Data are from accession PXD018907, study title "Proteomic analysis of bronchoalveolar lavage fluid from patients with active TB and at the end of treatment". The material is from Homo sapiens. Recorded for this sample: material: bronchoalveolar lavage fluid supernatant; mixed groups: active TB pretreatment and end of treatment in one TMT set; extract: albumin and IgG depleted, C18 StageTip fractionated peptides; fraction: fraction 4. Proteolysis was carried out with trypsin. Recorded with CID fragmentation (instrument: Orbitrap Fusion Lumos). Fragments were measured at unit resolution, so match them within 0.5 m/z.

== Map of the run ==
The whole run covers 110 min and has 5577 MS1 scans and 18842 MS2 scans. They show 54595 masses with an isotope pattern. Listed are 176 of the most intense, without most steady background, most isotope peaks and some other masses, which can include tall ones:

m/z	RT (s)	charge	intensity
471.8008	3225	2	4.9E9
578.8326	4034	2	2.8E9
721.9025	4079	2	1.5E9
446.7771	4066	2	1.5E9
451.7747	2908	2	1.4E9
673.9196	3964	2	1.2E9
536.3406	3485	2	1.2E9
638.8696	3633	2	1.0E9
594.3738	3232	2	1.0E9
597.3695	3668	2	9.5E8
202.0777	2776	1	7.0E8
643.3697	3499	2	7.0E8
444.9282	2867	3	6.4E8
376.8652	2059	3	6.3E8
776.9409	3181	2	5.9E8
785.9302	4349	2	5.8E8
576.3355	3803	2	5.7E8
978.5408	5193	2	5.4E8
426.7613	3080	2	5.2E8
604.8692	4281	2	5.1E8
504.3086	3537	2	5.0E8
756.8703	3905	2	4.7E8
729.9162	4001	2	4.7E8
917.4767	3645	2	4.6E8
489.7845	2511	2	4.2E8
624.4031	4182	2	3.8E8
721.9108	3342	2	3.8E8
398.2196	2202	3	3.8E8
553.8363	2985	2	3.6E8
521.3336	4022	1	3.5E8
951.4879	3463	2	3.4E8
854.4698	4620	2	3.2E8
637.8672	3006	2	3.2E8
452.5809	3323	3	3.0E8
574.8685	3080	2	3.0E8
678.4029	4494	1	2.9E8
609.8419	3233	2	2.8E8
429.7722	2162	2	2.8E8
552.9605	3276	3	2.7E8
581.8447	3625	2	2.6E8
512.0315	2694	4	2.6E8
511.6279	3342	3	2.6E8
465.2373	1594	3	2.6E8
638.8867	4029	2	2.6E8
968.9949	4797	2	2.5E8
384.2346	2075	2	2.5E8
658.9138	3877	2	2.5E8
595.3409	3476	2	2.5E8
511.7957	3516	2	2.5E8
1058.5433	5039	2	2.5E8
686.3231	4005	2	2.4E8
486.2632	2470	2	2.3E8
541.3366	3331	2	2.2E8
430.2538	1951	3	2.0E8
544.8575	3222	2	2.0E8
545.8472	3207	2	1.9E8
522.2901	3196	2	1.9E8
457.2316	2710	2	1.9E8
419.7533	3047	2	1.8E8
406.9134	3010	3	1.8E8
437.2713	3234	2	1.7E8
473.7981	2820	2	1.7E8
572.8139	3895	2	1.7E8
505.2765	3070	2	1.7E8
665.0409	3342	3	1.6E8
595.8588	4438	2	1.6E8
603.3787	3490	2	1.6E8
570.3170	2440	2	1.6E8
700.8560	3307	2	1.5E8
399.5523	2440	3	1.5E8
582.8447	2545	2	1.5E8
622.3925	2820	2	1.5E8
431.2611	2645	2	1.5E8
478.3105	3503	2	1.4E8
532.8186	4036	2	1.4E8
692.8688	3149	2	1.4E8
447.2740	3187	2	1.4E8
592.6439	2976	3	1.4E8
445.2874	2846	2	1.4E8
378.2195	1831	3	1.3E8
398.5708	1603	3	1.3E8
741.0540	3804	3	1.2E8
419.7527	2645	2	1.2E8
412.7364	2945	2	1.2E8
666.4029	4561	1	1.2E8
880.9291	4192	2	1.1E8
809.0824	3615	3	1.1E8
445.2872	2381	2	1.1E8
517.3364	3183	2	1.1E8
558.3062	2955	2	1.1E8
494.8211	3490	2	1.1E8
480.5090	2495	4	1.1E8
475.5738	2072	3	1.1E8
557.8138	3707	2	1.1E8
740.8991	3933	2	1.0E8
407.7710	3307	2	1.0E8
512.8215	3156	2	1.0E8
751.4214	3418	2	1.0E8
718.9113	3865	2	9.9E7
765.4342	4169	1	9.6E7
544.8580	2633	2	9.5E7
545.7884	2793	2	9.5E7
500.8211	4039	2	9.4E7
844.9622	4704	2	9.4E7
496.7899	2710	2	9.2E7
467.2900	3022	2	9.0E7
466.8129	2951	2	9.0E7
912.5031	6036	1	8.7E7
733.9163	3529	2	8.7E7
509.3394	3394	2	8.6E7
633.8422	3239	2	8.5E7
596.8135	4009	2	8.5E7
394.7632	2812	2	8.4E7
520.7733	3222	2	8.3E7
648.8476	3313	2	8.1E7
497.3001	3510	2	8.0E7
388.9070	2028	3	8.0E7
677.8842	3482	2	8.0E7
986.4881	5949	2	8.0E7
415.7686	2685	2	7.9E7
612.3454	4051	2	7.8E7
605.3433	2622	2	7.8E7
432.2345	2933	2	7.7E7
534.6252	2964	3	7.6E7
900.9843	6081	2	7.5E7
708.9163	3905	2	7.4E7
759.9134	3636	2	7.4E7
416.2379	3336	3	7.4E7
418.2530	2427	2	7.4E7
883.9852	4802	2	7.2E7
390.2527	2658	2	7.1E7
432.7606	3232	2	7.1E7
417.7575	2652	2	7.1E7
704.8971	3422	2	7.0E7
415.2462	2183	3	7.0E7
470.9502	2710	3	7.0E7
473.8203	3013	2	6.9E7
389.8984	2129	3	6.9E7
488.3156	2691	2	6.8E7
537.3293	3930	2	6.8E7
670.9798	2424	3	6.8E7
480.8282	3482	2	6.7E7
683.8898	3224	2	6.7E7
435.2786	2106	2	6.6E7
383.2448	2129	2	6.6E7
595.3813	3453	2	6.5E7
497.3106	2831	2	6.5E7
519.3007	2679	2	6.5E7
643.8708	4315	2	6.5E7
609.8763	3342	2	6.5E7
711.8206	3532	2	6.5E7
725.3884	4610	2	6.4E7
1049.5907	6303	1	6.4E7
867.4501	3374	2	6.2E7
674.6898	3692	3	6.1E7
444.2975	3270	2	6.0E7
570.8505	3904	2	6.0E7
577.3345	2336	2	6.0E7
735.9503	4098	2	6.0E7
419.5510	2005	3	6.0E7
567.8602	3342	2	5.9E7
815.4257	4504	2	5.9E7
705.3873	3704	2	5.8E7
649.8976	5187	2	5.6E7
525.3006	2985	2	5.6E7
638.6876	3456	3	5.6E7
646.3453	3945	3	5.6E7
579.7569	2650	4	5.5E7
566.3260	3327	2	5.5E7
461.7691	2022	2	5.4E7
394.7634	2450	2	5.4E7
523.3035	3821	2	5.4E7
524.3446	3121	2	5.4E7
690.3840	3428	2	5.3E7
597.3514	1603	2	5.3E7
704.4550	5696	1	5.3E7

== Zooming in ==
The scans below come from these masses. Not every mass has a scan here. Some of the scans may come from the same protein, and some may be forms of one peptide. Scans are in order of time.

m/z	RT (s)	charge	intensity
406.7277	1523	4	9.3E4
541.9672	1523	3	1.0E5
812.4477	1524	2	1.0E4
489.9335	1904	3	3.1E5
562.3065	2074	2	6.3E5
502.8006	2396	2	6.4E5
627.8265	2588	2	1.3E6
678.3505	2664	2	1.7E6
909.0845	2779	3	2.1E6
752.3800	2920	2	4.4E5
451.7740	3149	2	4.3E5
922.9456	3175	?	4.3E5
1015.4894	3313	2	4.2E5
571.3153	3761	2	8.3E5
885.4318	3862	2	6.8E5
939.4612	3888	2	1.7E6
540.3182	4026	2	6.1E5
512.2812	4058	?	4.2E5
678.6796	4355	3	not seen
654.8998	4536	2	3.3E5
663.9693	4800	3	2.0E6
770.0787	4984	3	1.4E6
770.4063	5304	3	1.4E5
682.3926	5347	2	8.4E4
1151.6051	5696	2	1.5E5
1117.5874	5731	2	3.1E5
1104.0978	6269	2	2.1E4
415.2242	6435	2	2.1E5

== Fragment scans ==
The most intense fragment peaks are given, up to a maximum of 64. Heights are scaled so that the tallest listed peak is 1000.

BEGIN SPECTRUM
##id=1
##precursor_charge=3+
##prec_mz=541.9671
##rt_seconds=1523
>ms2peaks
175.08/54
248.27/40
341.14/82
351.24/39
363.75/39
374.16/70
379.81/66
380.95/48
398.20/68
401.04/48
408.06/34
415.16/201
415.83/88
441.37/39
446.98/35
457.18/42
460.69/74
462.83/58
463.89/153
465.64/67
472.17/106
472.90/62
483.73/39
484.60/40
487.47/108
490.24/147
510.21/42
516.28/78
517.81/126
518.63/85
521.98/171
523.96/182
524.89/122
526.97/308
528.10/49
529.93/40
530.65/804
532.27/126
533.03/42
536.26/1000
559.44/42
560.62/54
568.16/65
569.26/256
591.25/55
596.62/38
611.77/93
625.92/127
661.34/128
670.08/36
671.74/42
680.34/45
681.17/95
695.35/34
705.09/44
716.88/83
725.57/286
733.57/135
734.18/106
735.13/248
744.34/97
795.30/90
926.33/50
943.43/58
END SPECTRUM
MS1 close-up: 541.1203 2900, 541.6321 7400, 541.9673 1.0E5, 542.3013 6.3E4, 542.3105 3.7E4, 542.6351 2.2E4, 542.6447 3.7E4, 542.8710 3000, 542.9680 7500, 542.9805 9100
What each peak is: 175.08 = y1, 374.16 = y3, 681.17 = y6, 341.14 = y6^2+, 795.30 = y7, 398.20 = y7^2+, 462.83 = y8^2+, 415.16 = b5^2+, 943.43 = b6, 472.17 = b6^2+, 625.92 = b9^2+, 661.34 = b10^2+, 725.57 = b11^2+, 569.26 = b8^2+ or b3-NH3, 536.26 = p-H2O^3+
Best match: (tmt)-RLSNENHGIAQR - near certain, 99%
Source protein: Inter-alpha-trypsin inhibitor heavy chain H2 (ITIH2, P19823)

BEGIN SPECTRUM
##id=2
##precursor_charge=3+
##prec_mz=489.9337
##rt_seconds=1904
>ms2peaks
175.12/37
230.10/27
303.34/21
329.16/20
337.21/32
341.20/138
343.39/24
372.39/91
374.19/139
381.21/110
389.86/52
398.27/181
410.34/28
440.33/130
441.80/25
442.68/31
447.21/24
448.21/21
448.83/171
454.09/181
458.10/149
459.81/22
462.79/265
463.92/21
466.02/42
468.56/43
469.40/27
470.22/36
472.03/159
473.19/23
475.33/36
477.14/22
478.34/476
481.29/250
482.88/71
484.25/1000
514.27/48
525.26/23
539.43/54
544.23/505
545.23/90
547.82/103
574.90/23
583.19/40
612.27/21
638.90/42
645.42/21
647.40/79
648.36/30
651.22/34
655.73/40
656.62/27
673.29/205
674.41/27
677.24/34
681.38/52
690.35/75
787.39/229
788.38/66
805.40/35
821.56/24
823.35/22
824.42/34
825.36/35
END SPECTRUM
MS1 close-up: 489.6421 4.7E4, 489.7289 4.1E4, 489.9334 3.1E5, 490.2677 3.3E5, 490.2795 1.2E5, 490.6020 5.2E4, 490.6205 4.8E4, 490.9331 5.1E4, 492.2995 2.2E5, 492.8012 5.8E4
Against scan 1, this peptide measures about 156.10 Da lighter. Recurring here: scan 1's y1, y3, y6, y6^2+ and y7^2+. Moved by the same mass, divided by the ion's charge: scan 1's b6 to 787.39 (b5 here), b9^2+ to 547.82 (b8^2+ here), b10^2+ to 583.19 (b9^2+ here), b11^2+ to 647.40 (b10^2+ here).
What each peak is: 175.12 = y1, 374.19 = y3, 681.38 = y6, 341.20 = y6^2+, 398.27 = y7^2+, 673.29 = b4, 787.39 = b5, 547.82 = b8^2+, 583.19 = b9^2+, 647.40 = b10^2+, 470.22 = y4-NH3, 462.79 = y8^2+ or b6^2+, 544.23 = y5 or b3, 484.25 = p-H2O^3+, 674.41 = b4 iso1, 788.38 = b5 iso1
Best match: (tmt)-LSNENHGIAQR - near certain, 99%
Source protein: Inter-alpha-trypsin inhibitor heavy chain H2 (ITIH2, P19823)

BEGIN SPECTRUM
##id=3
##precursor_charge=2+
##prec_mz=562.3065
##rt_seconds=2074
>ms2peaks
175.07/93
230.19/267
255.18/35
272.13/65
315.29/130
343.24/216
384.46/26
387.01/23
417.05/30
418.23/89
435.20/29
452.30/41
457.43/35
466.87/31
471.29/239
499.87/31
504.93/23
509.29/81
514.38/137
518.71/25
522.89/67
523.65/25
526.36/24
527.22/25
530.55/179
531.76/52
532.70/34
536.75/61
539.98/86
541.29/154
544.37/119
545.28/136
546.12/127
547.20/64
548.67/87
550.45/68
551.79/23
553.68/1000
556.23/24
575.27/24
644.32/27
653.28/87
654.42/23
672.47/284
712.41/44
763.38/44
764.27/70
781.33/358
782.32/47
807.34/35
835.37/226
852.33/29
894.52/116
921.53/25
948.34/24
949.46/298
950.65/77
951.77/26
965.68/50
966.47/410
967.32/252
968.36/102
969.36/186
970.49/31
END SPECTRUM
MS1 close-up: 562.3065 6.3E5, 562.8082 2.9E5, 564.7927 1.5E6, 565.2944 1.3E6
What each peak is: 175.07 = y1, 452.30 = y3, 653.28 = y5, 781.33 = y6, 343.24 = b1, 471.29 = b2, 672.47 = b4, 835.37 = b5, 949.46 = b6, 272.13 = y2-NH3, 435.20 = y3-NH3, 763.38 = y6-H2O, 764.27 = y6-NH3, 541.29 = b3-NH3, 315.29 = a1, 553.68 = p-H2O^2+, 782.32 = y6 iso1, 950.65 = b6 iso1
Best match: (tmt)-IQSNYNR - very likely, 95%
Source protein: Transcobalamin-1 (TCN1, P20061)

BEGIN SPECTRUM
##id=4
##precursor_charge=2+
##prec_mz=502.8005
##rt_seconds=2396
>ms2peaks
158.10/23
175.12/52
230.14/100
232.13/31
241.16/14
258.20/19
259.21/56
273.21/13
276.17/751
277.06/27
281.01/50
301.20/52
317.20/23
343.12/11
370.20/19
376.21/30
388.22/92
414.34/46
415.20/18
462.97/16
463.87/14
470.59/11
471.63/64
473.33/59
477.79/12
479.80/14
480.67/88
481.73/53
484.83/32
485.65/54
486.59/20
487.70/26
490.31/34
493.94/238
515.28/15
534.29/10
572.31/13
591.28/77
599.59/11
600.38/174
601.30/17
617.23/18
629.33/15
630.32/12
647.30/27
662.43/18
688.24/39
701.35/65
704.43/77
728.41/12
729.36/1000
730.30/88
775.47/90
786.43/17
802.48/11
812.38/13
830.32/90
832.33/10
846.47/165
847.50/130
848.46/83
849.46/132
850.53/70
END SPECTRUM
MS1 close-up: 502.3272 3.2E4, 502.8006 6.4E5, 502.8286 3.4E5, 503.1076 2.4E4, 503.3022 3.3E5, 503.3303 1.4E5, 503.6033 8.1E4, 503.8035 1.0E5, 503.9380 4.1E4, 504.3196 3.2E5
What each peak is: 175.12 = y1, 276.17 = y2, 490.31 = y4, 591.28 = y5, 704.43 = y6, 301.20 = b1, 414.34 = b2, 729.36 = b5, 158.10 = y1-NH3, 259.21 = y2-NH3, 473.33 = y4-NH3, 493.94 = p-H2O^2+, 415.20 = b2 iso1, 730.30 = b5 iso1
Best match: (tmt)-AITDVTR - very likely, 95%
Source protein: Exportin-7 (XPO7, Q9UIA9)

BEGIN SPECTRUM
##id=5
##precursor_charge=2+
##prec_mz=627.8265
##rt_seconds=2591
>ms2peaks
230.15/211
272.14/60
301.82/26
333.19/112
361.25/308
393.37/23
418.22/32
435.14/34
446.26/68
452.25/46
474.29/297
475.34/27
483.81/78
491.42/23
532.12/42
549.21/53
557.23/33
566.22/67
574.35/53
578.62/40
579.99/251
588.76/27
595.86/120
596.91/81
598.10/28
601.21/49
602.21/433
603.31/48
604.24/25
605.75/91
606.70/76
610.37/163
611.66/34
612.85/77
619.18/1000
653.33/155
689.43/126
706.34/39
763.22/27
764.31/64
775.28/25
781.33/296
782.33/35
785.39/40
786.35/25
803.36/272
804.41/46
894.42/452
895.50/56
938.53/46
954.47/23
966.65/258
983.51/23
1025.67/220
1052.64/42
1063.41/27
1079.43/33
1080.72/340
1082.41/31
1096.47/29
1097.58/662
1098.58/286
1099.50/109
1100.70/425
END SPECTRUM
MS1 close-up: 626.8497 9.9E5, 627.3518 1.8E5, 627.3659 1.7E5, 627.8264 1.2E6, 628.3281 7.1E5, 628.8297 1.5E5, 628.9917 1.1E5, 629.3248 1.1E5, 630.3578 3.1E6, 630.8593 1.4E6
Against scan 3, this peptide measures about 131.04 Da heavier. Shared peaks include that scan's y3, y5 and y6. Shifted by that mass: that scan's b1 to 474.29 (b2 here), b2 to 602.21 (b3 here), b4 to 803.36 (b5 here), b5 to 966.65 (b6 here), b6 to 1080.72 (b7 here).
What each peak is: 452.25 = y3, 566.22 = y4, 653.33 = y5, 781.33 = y6, 894.42 = y7, 361.25 = b1, 474.29 = b2, 602.21 = b3, 689.43 = b4, 803.36 = b5, 966.65 = b6, 1080.72 = b7, 272.14 = y2-NH3, 435.14 = y3-NH3, 549.21 = y4-NH3, 764.31 = y6-NH3, 785.39 = b5-H2O, 333.19 = a1, 446.26 = a2, 574.35 = a3, 938.53 = a6, 619.18 = p-H2O^2+, 475.34 = b2 iso1, 603.31 = b3 iso1, 782.33 = y6 iso1, 804.41 = b5 iso1, 895.50 = y7 iso1
Best match: (tmt)-MIQSNYNR - near certain, 99%
Source protein: Transcobalamin-1 (TCN1, P20061)

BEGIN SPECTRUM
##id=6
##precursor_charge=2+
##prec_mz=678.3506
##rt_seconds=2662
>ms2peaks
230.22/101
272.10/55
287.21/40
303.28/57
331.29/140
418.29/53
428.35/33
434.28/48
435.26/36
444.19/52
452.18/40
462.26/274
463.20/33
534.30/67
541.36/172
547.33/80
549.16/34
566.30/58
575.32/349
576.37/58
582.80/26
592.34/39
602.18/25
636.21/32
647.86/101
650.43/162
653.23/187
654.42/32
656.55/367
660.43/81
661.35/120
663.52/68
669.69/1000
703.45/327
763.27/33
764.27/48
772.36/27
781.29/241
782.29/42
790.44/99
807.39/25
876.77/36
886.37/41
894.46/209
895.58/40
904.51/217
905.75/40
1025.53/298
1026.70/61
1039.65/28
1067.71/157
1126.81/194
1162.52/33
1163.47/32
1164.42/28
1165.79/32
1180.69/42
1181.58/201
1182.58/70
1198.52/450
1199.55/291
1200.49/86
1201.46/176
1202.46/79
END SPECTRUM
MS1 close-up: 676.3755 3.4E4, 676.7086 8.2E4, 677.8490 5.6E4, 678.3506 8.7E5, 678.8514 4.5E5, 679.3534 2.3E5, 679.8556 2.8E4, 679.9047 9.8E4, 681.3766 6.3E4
Relative to scan 5, the neutral mass is about 101.05 Da heavier. The peaks in common include that scan's y3, y4, y5, y6 and y7. Moved by the same mass: scan 5's b1 to 462.26 (b2 here), b2 to 575.32 (b3 here), b3 to 703.45 (b4 here), b4 to 790.44 (b5 here), b5 to 904.51 (b6 here).
What each peak is: 452.18 = y3, 566.30 = y4, 653.23 = y5, 781.29 = y6, 894.46 = y7, 1025.53 = y8, 331.29 = b1, 462.26 = b2, 575.32 = b3, 703.45 = b4, 790.44 = b5, 904.51 = b6, 1181.58 = b8, 272.10 = y2-NH3, 549.16 = y4-NH3, 636.21 = y5-NH3, 763.27 = y6-H2O, 764.27 = y6-NH3, 444.19 = b2-H2O, 772.36 = b5-H2O, 303.28 = a1, 547.33 = a3, 1039.65 = a7, 669.69 = p-H2O^2+, 463.20 = b2 iso1, 576.37 = b3 iso1, 654.42 = y5 iso1, 782.29 = y6 iso1, 895.58 = y7 iso1, 1026.70 = y8 iso1, 1182.58 = b8 iso1
Best match: (tmt)-TMIQSNYNR - near certain, 99%
Source protein: Transcobalamin-1 (TCN1, P20061)

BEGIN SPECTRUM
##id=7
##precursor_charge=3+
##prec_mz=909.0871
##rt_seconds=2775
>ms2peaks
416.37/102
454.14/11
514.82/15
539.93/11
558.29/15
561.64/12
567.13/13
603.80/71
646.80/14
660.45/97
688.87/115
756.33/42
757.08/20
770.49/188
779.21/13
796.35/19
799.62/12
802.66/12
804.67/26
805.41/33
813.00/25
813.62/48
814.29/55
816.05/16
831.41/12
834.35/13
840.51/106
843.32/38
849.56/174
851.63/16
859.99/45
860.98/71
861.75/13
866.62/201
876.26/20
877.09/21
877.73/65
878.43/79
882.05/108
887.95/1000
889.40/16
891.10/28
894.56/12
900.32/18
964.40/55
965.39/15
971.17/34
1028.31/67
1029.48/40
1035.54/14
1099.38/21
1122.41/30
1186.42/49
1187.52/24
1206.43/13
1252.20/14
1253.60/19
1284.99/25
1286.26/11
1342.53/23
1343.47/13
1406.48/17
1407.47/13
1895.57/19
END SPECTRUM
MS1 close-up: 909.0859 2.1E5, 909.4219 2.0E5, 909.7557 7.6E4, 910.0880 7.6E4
What each peak is: 971.17 = y8, 1028.31 = y9, 1099.38 = y10, 1186.42 = y11, 1406.48 = y13, 416.37 = b3^2+, 603.80 = b6^2+, 660.45 = b7^2+, 688.87 = b8^2+, 770.49 = b9^2+, 849.56 = b11^2+, 878.43 = b12^2+, 840.51 = b11-H2O^2+, 1029.48 = y9 iso1, 1187.52 = y11 iso1, 1407.47 = y13 iso1
Best match: (tmt)-K(tmt)EDSC(cam)QLGYSAGPC(cam)M(ox)GM(ox)TSR - near certain, 99%
Source protein: Protein AMBP (AMBP, P02760)

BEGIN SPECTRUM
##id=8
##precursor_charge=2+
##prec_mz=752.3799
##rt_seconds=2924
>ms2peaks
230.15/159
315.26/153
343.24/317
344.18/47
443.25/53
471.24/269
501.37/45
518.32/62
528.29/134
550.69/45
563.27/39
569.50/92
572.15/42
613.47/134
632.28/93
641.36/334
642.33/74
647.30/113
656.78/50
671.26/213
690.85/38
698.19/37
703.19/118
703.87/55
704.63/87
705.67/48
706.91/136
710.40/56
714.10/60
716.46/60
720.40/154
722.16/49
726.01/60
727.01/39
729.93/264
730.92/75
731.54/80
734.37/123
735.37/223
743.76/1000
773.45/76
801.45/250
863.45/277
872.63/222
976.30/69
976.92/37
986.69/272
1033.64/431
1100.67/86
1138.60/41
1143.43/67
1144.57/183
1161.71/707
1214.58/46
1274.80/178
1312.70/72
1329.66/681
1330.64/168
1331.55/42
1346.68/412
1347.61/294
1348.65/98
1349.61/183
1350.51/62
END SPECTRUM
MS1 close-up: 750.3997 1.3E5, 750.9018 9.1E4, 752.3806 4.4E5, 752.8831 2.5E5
What each peak is: 518.32 = y4, 632.28 = y5, 703.19 = y6, 863.45 = y7, 976.30 = y8, 1033.64 = y9, 1161.71 = y10, 343.24 = b1, 471.24 = b2, 528.29 = b3, 641.36 = b4, 801.45 = b5, 872.63 = b6, 986.69 = b7, 1100.67 = b8, 1214.58 = b9, 1329.66 = b10, 501.37 = y4-NH3, 1143.43 = y10-H2O, 1144.57 = y10-NH3, 1312.70 = b10-NH3, 315.26 = a1, 443.25 = a2, 613.47 = a4, 773.45 = a5, 743.76 = p-H2O^2+, 642.33 = b4 iso1, 1330.64 = b10 iso1
Best match: (tmt)-IQGLC(cam)ANNNDR - near certain, 99%
Source protein: Transcobalamin-1 (TCN1, P20061)

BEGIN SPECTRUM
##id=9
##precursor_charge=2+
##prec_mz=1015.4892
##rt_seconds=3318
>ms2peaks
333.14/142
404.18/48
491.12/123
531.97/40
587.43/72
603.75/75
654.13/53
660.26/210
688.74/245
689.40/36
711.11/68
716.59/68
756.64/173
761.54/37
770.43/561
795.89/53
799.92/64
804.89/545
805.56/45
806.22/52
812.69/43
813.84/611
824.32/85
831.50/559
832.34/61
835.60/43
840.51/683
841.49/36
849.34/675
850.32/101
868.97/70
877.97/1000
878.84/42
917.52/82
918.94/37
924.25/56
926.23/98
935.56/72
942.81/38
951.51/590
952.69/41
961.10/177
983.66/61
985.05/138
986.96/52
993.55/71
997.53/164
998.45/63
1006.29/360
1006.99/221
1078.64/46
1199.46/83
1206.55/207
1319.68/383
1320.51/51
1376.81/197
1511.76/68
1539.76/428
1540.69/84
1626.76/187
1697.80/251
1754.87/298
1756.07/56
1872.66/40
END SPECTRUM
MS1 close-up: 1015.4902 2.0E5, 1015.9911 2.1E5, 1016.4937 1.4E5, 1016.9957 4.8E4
Compared with scan 7, this peptide measures about 695.28 Da lighter. Shared peaks include scan 7's b7^2+, b8^2+, b9^2+, b11^2+ and b12^2+. Shifted by that mass: that scan's y9 to 333.14 (y3 here), y10 to 404.18 (y4 here), y11 to 491.12 (y5 here), y13 to 711.11 (y7 here).
What each peak is: 333.14 = y3, 404.18 = y4, 491.12 = y5, 654.13 = y6, 711.11 = y7, 824.32 = y8, 1199.46 = y11, 587.43 = b1, 716.59 = b2, 831.50 = b3, 1078.64 = b5, 1206.55 = b6, 1319.68 = b7, 660.26 = b7^2+, 1376.81 = b8, 688.74 = b8^2+, 1539.76 = b9, 770.43 = b9^2+, 1626.76 = b10, 813.84 = b10^2+, 1697.80 = b11, 849.34 = b11^2+, 1754.87 = b12, 877.97 = b12^2+, 806.22 = y8-H2O, 804.89 = b10-H2O^2+, 840.51 = b11-H2O^2+, 917.52 = b13-H2O^2+, 1511.76 = a9, 1006.29 = p-H2O^2+, 832.34 = b3 iso1, 1320.51 = b7 iso1, 1540.69 = b9 iso1, 1756.07 = b12 iso1
Best match: (tmt)-K(tmt)EDSC(cam)QLGYSAGPC(cam) - near certain, 99%
Source protein: Protein AMBP (AMBP, P02760)

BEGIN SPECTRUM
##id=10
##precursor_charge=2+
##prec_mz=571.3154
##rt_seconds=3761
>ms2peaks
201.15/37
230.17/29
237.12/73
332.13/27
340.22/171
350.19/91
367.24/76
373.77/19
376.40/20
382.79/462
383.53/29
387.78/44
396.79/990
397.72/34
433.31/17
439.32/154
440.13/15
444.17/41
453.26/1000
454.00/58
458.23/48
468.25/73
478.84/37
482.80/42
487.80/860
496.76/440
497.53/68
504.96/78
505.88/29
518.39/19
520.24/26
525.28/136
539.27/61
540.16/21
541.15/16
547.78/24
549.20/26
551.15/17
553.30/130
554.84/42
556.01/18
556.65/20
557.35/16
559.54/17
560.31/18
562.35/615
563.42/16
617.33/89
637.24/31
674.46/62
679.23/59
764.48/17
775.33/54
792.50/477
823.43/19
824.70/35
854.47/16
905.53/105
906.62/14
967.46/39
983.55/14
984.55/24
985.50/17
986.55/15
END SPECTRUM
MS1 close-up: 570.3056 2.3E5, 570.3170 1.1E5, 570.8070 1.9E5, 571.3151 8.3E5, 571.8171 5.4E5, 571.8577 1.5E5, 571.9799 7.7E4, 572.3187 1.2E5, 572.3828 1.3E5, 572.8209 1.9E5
What each peak is: 237.12 = y2, 350.19 = y3, 520.24 = y5, 617.33 = y6, 674.46 = y7, 775.33 = y8, 367.24 = b1, 468.25 = b2, 525.28 = b3, 679.23 = b5, 340.22 = b5^2+, 792.50 = b6, 396.79 = b6^2+, 905.53 = b7, 453.26 = b7^2+, 496.76 = b8^2+, 332.13 = y3-H2O, 562.35 = p-H2O^2+, 906.62 = b7 iso1
Best match: (tmt)-HTGPGILSM - toss-up, 50%; or (tmt)-HTGPGLLSM - toss-up, 50%
Source protein: Peptidyl-prolyl cis-trans isomerase A (PPIA, P62937) (or a close relative)

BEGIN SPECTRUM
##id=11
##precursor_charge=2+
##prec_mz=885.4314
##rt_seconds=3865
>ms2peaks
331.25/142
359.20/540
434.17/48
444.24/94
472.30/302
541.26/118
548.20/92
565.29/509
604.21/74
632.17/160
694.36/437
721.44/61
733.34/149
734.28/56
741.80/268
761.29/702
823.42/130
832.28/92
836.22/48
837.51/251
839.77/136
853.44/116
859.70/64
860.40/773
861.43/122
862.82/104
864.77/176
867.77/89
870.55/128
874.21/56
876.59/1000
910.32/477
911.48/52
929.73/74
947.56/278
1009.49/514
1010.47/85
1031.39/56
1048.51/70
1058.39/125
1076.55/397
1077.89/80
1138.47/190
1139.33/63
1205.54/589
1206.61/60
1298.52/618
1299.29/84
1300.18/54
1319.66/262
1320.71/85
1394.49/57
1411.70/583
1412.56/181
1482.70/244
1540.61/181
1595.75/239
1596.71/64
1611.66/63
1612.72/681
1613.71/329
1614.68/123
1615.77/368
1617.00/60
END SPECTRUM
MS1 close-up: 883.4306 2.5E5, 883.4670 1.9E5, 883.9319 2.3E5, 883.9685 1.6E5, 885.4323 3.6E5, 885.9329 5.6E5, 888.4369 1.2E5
What each peak is: 565.29 = y4, 694.36 = y5, 823.42 = y6, 910.32 = y7, 1009.49 = y8, 1138.47 = y9, 1298.52 = y10, 1411.70 = y11, 359.20 = b1, 472.30 = b2, 761.29 = b4, 860.40 = b5, 947.56 = b6, 1076.55 = b7, 1205.54 = b8, 1319.66 = b9, 1482.70 = b10, 1595.75 = b11, 434.17 = y3-NH3, 548.20 = y4-NH3, 1394.49 = y11-NH3, 331.25 = a1, 444.24 = a2, 604.21 = a3, 733.34 = a4, 1048.51 = a7, 876.59 = p-H2O^2+, 861.43 = b5 iso1, 911.48 = y7 iso1, 1010.47 = y8 iso1, 1139.33 = y9 iso1, 1206.61 = b8 iso1, 1320.71 = b9 iso1, 1412.56 = y11 iso1, 1596.71 = b11 iso1
Best match: (tmt)-EIC(cam)EVSEENYIR - near certain, 99%
Source protein: Transcobalamin-1 (TCN1, P20061)

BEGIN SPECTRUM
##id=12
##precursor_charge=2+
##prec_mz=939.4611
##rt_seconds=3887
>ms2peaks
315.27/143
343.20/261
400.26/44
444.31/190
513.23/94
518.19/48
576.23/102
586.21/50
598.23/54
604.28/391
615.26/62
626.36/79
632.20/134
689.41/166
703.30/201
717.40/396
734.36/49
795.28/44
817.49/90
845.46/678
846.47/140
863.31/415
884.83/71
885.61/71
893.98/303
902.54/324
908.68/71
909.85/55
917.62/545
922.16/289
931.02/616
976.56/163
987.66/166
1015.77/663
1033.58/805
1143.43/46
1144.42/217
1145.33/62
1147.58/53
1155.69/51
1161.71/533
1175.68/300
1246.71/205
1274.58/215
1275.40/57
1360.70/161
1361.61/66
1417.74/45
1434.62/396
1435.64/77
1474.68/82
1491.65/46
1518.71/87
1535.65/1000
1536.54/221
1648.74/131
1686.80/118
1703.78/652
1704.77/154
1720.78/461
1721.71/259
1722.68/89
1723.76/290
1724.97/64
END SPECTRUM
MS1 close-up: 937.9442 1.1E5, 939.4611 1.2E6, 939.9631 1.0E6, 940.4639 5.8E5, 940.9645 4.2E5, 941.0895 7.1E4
Relative to scan 8, this peptide measures about 374.16 Da heavier. The peaks in common include scan 8's b1, y4, y5, y6, y7, y8, y9 and y10. Moved by the same mass: that scan's b2 to 845.46 (b5 here), b3 to 902.54 (b6 here), b4 to 1015.77 (b7 here), b5 to 1175.68 (b8 here), b6 to 1246.71 (b9 here).
What each peak is: 518.19 = y4, 632.20 = y5, 703.30 = y6, 863.31 = y7, 976.56 = y8, 1033.58 = y9, 1161.71 = y10, 1274.58 = y11, 1434.62 = y12, 1535.65 = y13, 343.20 = b1, 444.31 = b2, 604.28 = b3, 717.40 = b4, 845.46 = b5, 902.54 = b6, 1015.77 = b7, 1175.68 = b8, 1246.71 = b9, 1360.70 = b10, 1474.68 = b11, 1703.78 = b13, 615.26 = y5-NH3, 1143.43 = y10-H2O, 1144.42 = y10-NH3, 1518.71 = y13-NH3, 586.21 = b3-H2O, 885.61 = b6-NH3, 1686.80 = b13-NH3, 315.27 = a1, 576.23 = a3, 689.41 = a4, 817.49 = a5, 987.66 = a7, 1147.58 = a8, 846.47 = b5 iso1, 1145.33 = y10-NH3 iso1, 1275.40 = y11 iso1, 1361.61 = b10 iso1, 1435.64 = y12 iso1, 1536.54 = y13 iso1, 1704.77 = b13 iso1
Best match: (tmt)-ITC(cam)IQGLC(cam)ANNNDR - near certain, 99%
Source protein: Transcobalamin-1 (TCN1, P20061)

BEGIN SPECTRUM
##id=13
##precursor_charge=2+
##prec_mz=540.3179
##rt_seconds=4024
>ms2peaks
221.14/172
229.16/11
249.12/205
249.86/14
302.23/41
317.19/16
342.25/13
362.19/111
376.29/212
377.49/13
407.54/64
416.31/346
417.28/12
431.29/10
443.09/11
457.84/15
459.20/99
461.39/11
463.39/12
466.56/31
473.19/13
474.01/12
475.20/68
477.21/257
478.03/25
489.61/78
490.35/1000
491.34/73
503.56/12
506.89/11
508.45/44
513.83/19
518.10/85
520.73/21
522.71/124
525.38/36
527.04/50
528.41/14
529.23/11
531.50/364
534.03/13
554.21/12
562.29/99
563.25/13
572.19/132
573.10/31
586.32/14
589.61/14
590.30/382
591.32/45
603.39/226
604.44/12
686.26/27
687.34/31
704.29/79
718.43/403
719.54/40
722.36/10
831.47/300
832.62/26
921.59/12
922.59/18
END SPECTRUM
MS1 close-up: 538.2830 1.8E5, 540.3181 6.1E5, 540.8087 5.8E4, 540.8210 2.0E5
What each peak is: 376.29 = y1, 490.35 = y2, 603.39 = y3, 718.43 = y4, 831.47 = y5, 416.31 = y5^2+, 249.12 = b2, 362.19 = b3, 477.21 = b4, 590.30 = b5, 704.29 = b6, 459.20 = b4-H2O, 572.19 = b5-H2O, 686.26 = b6-H2O, 687.34 = b6-NH3, 221.14 = a2, 562.29 = a5, 531.50 = p-H2O^2+, 377.49 = y1 iso1, 478.03 = b4 iso1, 491.34 = y2 iso1, 573.10 = b5-H2O iso1, 591.32 = b5 iso1, 604.44 = y3 iso1, 719.54 = y4 iso1, 832.62 = y5 iso1
Best match: TFLDINK(tmt) - near certain, 99%
Source protein: Transcobalamin-1 (TCN1, P20061)

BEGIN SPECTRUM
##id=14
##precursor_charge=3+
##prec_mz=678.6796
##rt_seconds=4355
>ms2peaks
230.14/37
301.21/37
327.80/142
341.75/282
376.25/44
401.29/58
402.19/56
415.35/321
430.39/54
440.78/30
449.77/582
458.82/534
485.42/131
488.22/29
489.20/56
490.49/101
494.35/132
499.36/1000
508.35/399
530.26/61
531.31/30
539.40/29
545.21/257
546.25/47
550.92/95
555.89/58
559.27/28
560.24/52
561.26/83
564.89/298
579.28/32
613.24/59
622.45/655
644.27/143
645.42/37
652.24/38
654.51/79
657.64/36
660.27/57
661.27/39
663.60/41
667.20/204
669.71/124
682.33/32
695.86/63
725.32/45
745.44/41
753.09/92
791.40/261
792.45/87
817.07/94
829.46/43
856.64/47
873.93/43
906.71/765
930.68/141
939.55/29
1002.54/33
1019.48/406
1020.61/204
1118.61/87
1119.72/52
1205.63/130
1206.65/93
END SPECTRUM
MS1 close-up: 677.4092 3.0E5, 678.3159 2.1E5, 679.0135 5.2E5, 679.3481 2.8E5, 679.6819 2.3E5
What each peak is: 530.26 = y4, 644.27 = y5, 791.40 = y6, 1019.48 = y8, 1118.61 = y9, 1205.63 = y10, 745.44 = y12^2+, 301.21 = b1, 545.21 = b3, 682.33 = b4, 341.75 = b4^2+, 829.46 = b5, 415.35 = b5^2+, 458.82 = b6^2+, 508.35 = b7^2+, 564.89 = b8^2+, 622.45 = b9^2+, 695.86 = b10^2+, 753.09 = b11^2+, 817.07 = b12^2+, 873.93 = b13^2+, 930.68 = b14^2+, 550.92 = y9-H2O^2+, 499.36 = b7-H2O^2+, 555.89 = b8-H2O^2+, 613.24 = b9-H2O^2+, 546.25 = b3 iso1, 645.42 = y5 iso1, 792.45 = y6 iso1, 1020.61 = y8 iso1, 1119.72 = y9 iso1, 1206.65 = y10 iso1
Best match: (tmt)-AEDHFSVIDFNQNIR - near certain, 99%
Source protein: Inter-alpha-trypsin inhibitor heavy chain H2 (ITIH2, P19823)

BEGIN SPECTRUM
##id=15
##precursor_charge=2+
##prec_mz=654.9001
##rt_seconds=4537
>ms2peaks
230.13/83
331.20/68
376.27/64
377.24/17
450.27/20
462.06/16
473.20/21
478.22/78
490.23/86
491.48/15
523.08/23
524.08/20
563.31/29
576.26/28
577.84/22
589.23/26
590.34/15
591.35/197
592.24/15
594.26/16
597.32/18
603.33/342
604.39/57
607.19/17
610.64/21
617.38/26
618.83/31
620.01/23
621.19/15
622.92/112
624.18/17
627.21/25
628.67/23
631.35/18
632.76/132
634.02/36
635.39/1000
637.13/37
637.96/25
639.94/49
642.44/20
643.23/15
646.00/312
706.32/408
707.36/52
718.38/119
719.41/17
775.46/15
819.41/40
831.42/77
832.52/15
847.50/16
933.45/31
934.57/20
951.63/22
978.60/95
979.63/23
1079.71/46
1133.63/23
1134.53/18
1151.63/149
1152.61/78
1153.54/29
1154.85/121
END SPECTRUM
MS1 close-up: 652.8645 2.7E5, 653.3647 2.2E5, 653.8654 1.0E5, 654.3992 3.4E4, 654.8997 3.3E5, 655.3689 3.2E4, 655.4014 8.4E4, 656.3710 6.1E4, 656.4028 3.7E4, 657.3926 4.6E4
Against scan 13, this peptide measures about 229.16 Da heavier. The peaks in common include that scan's y1, y2, y3, y4 and y5. Shifted by that mass: scan 13's b2 to 478.22, b3 to 591.35, b4 to 706.32, b5 to 819.41, b6 to 933.45.
What each peak is: 376.27 = y1, 490.23 = y2, 603.33 = y3, 718.38 = y4, 831.42 = y5, 978.60 = y6, 331.20 = b1, 478.22 = b2, 591.35 = b3, 706.32 = b4, 819.41 = b5, 933.45 = b6, 473.20 = y2-NH3, 450.27 = a2, 563.31 = a3, 646.00 = p-H2O^2+, 377.24 = y1 iso1, 592.24 = b3 iso1, 604.39 = y3 iso1, 707.36 = b4 iso1, 719.41 = y4 iso1, 832.52 = y5 iso1, 934.57 = b6 iso1, 979.63 = y6 iso1
Best match: (tmt)-TFLDINK(tmt) - near certain, 99%
Source protein: Transcobalamin-1 (TCN1, P20061)

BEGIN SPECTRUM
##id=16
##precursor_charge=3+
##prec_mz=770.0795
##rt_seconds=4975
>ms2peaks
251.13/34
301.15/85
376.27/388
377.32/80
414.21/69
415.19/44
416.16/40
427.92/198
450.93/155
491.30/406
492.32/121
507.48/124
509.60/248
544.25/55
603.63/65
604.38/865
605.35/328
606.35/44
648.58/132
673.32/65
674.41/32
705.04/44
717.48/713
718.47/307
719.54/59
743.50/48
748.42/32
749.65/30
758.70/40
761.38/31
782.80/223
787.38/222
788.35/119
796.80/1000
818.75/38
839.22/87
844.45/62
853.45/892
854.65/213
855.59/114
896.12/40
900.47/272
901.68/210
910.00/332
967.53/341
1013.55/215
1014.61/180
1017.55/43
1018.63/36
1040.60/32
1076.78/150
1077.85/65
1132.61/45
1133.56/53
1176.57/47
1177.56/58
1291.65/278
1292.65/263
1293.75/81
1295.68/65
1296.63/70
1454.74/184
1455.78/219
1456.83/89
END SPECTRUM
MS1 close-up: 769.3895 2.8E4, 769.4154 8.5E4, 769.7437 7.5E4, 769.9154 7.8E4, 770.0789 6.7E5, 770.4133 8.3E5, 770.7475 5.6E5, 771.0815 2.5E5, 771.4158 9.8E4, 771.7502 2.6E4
What each peak is: 376.27 = y1, 491.30 = y2, 604.38 = y3, 717.48 = y4, 427.92 = y5^2+, 1017.55 = y6, 509.60 = y6^2+, 1132.61 = y7, 1295.68 = y8, 648.58 = y8^2+, 705.04 = y9^2+, 761.38 = y10^2+, 818.75 = y11^2+, 544.25 = b3, 673.32 = b4, 787.38 = b5, 900.47 = b6, 450.93 = b6^2+, 1013.55 = b7, 507.48 = b7^2+, 1176.57 = b8, 1291.65 = b9, 1454.74 = b10, 796.80 = b11^2+, 377.32 = y1 iso1, 492.32 = y2 iso1, 605.35 = y3 iso1, 674.41 = b4 iso1, 718.47 = y4 iso1, 788.35 = b5 iso1, 1292.65 = b9 iso1
Best match: (tmt)-NAEENLIYDYHLIDK(tmt) - near certain, 99%
Source protein: Transcobalamin-1 (TCN1, P20061)

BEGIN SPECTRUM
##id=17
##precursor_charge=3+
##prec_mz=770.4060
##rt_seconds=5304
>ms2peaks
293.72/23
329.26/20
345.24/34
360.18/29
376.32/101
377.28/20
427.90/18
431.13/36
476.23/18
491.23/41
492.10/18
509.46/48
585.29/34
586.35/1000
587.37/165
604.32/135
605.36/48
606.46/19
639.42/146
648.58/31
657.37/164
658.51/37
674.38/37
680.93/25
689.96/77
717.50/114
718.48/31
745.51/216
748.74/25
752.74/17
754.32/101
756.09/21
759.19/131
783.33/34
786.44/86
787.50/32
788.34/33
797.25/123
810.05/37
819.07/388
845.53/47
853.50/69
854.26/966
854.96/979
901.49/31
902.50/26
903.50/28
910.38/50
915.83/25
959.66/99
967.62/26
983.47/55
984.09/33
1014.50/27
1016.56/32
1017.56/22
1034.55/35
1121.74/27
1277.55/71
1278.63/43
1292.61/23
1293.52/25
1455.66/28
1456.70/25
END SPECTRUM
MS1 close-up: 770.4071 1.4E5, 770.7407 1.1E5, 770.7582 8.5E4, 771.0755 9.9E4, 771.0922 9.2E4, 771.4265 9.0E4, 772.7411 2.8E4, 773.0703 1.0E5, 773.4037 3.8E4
Relative to scan 16, this peptide measures about 0.98 Da heavier. The peaks in common include scan 16's b11^2+, y1, y2, y3, y4, y6^2+ and y8^2+.
What each peak is: 376.32 = y1, 491.23 = y2, 604.32 = y3, 717.50 = y4, 854.96 = y5, 509.46 = y6^2+, 648.58 = y8^2+, 345.24 = b1, 674.38 = b4, 788.34 = b5, 901.49 = b6, 1014.50 = b7, 1292.61 = b9, 1455.66 = b10, 797.25 = b11^2+, 853.50 = b12^2+, 967.62 = b14^2+, 586.35 = y3-H2O, 639.42 = y8-H2O^2+, 657.37 = b4-NH3, 377.28 = y1 iso1, 492.10 = y2 iso1, 587.37 = y3-H2O iso1, 605.36 = y3 iso1, 658.51 = b4-NH3 iso1, 718.48 = y4 iso1, 1456.70 = b10 iso1
Best match: (tmt)-N(deam)AEENLIYDYHLIDK(tmt) - likely, 65%; or (tmt)-NAEEN(deam)LIYDYHLIDK(tmt) - long shot, 25%
Source protein: Transcobalamin-1 (TCN1, P20061)

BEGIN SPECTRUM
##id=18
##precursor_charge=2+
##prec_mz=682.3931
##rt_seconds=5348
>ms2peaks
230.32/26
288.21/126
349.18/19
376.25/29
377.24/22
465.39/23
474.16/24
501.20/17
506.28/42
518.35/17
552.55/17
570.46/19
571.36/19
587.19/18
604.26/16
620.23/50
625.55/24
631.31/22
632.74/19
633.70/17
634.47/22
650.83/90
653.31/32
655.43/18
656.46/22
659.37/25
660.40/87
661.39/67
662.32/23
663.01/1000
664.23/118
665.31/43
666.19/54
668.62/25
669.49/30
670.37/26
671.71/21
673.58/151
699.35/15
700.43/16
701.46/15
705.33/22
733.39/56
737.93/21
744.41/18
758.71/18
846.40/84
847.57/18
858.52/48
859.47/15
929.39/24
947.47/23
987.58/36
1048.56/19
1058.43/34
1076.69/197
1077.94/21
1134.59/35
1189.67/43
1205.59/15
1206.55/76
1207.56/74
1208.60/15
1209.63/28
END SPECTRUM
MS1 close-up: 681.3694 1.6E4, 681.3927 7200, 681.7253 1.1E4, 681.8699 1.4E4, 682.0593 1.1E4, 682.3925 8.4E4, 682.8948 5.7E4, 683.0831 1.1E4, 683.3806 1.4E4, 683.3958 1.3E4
What each peak is: 288.21 = y2, 631.31 = y5, 858.52 = y7, 987.58 = y8, 377.24 = b1, 506.28 = b2, 620.23 = b3, 733.39 = b4, 846.40 = b5, 947.47 = b6, 1076.69 = b7, 1189.67 = b8, 673.58 = p-H2O^2+, 847.57 = b5 iso1, 859.47 = y7 iso1
Best match: (tmt)-FENIITELR - near certain, 99%
Source protein: ATP-binding cassette sub-family A member 13 (ABCA13, Q86UQ4)

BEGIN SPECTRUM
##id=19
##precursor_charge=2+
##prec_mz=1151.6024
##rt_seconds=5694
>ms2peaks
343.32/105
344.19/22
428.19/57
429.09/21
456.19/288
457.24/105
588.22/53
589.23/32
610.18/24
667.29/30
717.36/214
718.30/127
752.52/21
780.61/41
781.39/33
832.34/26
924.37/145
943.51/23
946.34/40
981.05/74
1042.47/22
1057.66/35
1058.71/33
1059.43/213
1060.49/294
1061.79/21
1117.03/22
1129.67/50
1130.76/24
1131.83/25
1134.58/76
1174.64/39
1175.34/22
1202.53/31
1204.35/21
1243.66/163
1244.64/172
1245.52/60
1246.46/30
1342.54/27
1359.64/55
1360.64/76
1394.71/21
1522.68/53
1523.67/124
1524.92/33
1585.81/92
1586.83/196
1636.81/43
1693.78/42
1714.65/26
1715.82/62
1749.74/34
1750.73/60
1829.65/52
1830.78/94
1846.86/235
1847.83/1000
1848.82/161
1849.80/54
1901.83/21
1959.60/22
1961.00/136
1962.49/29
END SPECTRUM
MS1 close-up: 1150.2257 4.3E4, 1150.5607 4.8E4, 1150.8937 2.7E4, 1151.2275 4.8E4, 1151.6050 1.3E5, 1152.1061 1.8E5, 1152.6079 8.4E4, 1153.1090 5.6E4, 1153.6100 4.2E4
What each peak is: 588.22 = y4, 717.36 = y5, 832.34 = y6, 946.34 = y7, 1059.43 = y8, 1174.64 = y9, 1359.64 = y11, 1522.68 = y12, 1749.74 = y15, 1846.86 = y16, 924.37 = y16^2+, 343.32 = b1, 456.19 = b2, 667.29 = b5, 780.61 = b6, 943.51 = b7, 1057.66 = b8, 1243.66 = b10, 1585.81 = b13, 1042.47 = y8-NH3, 1342.54 = y11-NH3, 428.19 = a2, 752.52 = a6, 457.24 = b2 iso1, 718.30 = y5 iso1
Best match: (tmt)-IIPGGIYNADLNDEWVQR - near certain, 99%
Source protein: Cystatin-SN (CST1, P01037)

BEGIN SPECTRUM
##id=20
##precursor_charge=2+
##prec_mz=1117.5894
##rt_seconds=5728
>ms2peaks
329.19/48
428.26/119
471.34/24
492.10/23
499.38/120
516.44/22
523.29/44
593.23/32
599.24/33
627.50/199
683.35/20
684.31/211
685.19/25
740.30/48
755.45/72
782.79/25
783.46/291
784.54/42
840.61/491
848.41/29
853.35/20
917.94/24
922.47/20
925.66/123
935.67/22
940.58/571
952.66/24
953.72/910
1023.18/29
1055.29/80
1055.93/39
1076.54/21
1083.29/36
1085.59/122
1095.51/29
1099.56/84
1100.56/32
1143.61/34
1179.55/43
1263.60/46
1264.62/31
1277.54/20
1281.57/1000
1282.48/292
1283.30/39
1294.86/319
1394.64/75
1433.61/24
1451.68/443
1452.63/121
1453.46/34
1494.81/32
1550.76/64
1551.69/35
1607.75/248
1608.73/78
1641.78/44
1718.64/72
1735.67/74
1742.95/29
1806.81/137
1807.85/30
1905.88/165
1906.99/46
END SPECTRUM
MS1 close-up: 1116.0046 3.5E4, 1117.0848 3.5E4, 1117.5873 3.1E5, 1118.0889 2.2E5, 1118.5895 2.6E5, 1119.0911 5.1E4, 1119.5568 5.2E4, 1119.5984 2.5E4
What each peak is: 492.10 = y4, 593.23 = y5, 740.30 = y6, 853.35 = y7, 940.58 = y8, 1055.29 = y9, 1281.57 = y11, 1394.64 = y12, 1451.68 = y13, 1550.76 = y14, 1607.75 = y15, 1735.67 = y16, 1806.81 = y17, 1905.88 = y18, 329.19 = b1, 428.26 = b2, 499.38 = b3, 627.50 = b4, 684.31 = b5, 783.46 = b6, 840.61 = b7, 1179.55 = b10, 1294.86 = b11, 1494.81 = b13, 1641.78 = b14, 1742.95 = b15, 922.47 = y8-H2O, 1263.60 = y11-H2O, 1433.61 = y13-H2O, 1718.64 = y16-NH3, 935.67 = b8-H2O, 1277.54 = b11-NH3, 471.34 = a3, 599.24 = a4, 755.45 = a6, 925.66 = a8, 953.72 = b8 or y18^2+, 685.19 = b5 iso1, 784.54 = b6 iso1, 1282.48 = y11 iso1, 1452.63 = y13 iso1, 1551.69 = y14 iso1, 1608.73 = y15 iso1, 1807.85 = y17 iso1, 1906.99 = y18 iso1
Best match: (tmt)-VVAQGVGIPEDSIFTMADR - near certain, 99%
Source protein: Protein AMBP (AMBP, P02760)

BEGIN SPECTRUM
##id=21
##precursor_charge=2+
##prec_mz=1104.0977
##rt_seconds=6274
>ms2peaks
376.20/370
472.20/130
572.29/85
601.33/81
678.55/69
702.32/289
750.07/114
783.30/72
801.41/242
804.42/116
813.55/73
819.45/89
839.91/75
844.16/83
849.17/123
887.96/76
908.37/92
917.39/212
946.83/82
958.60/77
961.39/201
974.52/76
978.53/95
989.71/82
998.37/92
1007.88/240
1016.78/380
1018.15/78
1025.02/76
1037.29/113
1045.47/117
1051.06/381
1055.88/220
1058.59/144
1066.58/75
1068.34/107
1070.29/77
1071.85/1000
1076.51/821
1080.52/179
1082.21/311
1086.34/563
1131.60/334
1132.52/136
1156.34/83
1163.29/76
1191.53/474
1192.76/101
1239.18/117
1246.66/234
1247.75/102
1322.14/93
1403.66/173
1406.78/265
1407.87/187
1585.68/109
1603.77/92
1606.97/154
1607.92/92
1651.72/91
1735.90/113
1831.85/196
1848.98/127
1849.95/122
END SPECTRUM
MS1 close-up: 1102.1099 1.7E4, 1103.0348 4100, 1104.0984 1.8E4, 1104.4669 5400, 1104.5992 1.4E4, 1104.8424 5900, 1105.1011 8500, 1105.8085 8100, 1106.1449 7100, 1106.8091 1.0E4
What each peak is: 376.20 = y1, 804.42 = y5, 917.39 = y6, 1016.78 = y7, 1131.60 = y8, 1246.66 = y9, 1406.78 = y10, 1735.90 = y13, 1848.98 = y14, 472.20 = b2, 601.33 = b3, 702.32 = b4, 801.41 = b5, 961.39 = b6, 1076.51 = b7, 1191.53 = b8, 1403.66 = b10, 1603.77 = b12, 1831.85 = b14, 783.30 = b5-H2O, 1585.68 = b12-H2O, 1132.52 = y8 iso1, 1247.75 = y9 iso1, 1407.87 = y10 iso1, 1849.95 = y14 iso1
Best match: (tmt)-ELETVC(cam)N(deam)DVLSLLDK(tmt) - near certain, 99%
Source protein: 14-3-3 protein eta (YWHAH, Q04917)

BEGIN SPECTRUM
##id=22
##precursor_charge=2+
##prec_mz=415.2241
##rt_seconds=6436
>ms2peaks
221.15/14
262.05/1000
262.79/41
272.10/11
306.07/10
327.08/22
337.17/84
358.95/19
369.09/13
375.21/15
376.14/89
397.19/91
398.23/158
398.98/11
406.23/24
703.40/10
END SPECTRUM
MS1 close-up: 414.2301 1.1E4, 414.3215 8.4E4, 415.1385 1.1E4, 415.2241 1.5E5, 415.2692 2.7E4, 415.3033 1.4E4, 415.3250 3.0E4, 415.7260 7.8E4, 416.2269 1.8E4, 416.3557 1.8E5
What each peak is: none made
Best match: no peptide assigned

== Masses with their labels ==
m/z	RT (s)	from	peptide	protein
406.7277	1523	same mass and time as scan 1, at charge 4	(tmt)-RLSNENHGIAQR	ITIH2
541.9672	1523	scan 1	(tmt)-RLSNENHGIAQR	ITIH2
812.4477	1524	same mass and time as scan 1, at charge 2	(tmt)-RLSNENHGIAQR	ITIH2
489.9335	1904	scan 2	(tmt)-LSNENHGIAQR	ITIH2
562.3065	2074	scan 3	(tmt)-IQSNYNR	TCN1
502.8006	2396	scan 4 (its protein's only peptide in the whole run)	(tmt)-AITDVTR	XPO7 (rests on one peptide)
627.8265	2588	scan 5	(tmt)-MIQSNYNR	TCN1
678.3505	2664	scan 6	(tmt)-TMIQSNYNR	TCN1
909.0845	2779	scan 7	(tmt)-K(tmt)EDSC(cam)QLGYSAGPC(cam)M(ox)GM(ox)TSR	AMBP
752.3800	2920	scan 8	(tmt)-IQGLC(cam)ANNNDR	TCN1
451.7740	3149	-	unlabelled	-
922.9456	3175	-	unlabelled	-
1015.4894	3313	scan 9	(tmt)-K(tmt)EDSC(cam)QLGYSAGPC(cam)	AMBP
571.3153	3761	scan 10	(tmt)-HTGPGILSM (I or L uncertain)	PPIA (or a close relative)
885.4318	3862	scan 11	(tmt)-EIC(cam)EVSEENYIR	TCN1
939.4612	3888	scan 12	(tmt)-ITC(cam)IQGLC(cam)ANNNDR	TCN1
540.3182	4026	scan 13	TFLDINK(tmt)	TCN1
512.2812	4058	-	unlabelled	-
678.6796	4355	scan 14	(tmt)-AEDHFSVIDFNQNIR	ITIH2
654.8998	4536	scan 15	(tmt)-TFLDINK(tmt)	TCN1
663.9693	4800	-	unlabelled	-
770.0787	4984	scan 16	(tmt)-NAEENLIYDYHLIDK(tmt)	TCN1
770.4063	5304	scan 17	(tmt)-N(deam)AEENLIYDYHLIDK(tmt) (site uncertain)	TCN1
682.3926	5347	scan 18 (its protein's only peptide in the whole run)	(tmt)-FENIITELR	ABCA13 (rests on one peptide)
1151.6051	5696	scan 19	(tmt)-IIPGGIYNADLNDEWVQR	CST1
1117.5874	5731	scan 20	(tmt)-VVAQGVGIPEDSIFTMADR	AMBP
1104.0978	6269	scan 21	(tmt)-ELETVC(cam)N(deam)DVLSLLDK(tmt)	YWHAH
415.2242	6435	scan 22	unlabelled	-

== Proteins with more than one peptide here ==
- Scans 1, 2 and 14: 3 peptides of Inter-alpha-trypsin inhibitor heavy chain H2 (ITIH2, P19823). These scans cover residues 342-356 and 464-475 of its 946 residues.
- Scans 3, 5, 6, 8, 11, 12, 13, 15, 16 and 17: 8 peptides of Transcobalamin-1 (TCN1, P20061). These scans cover residues 24-35, 42-50, 107-121, 298-304 and 386-399 of its 433 residues.
- Scans 7, 9 and 20: 3 peptides of Protein AMBP (AMBP, P02760). These scans cover residues 167-185 and 227-246 of its 352 residues.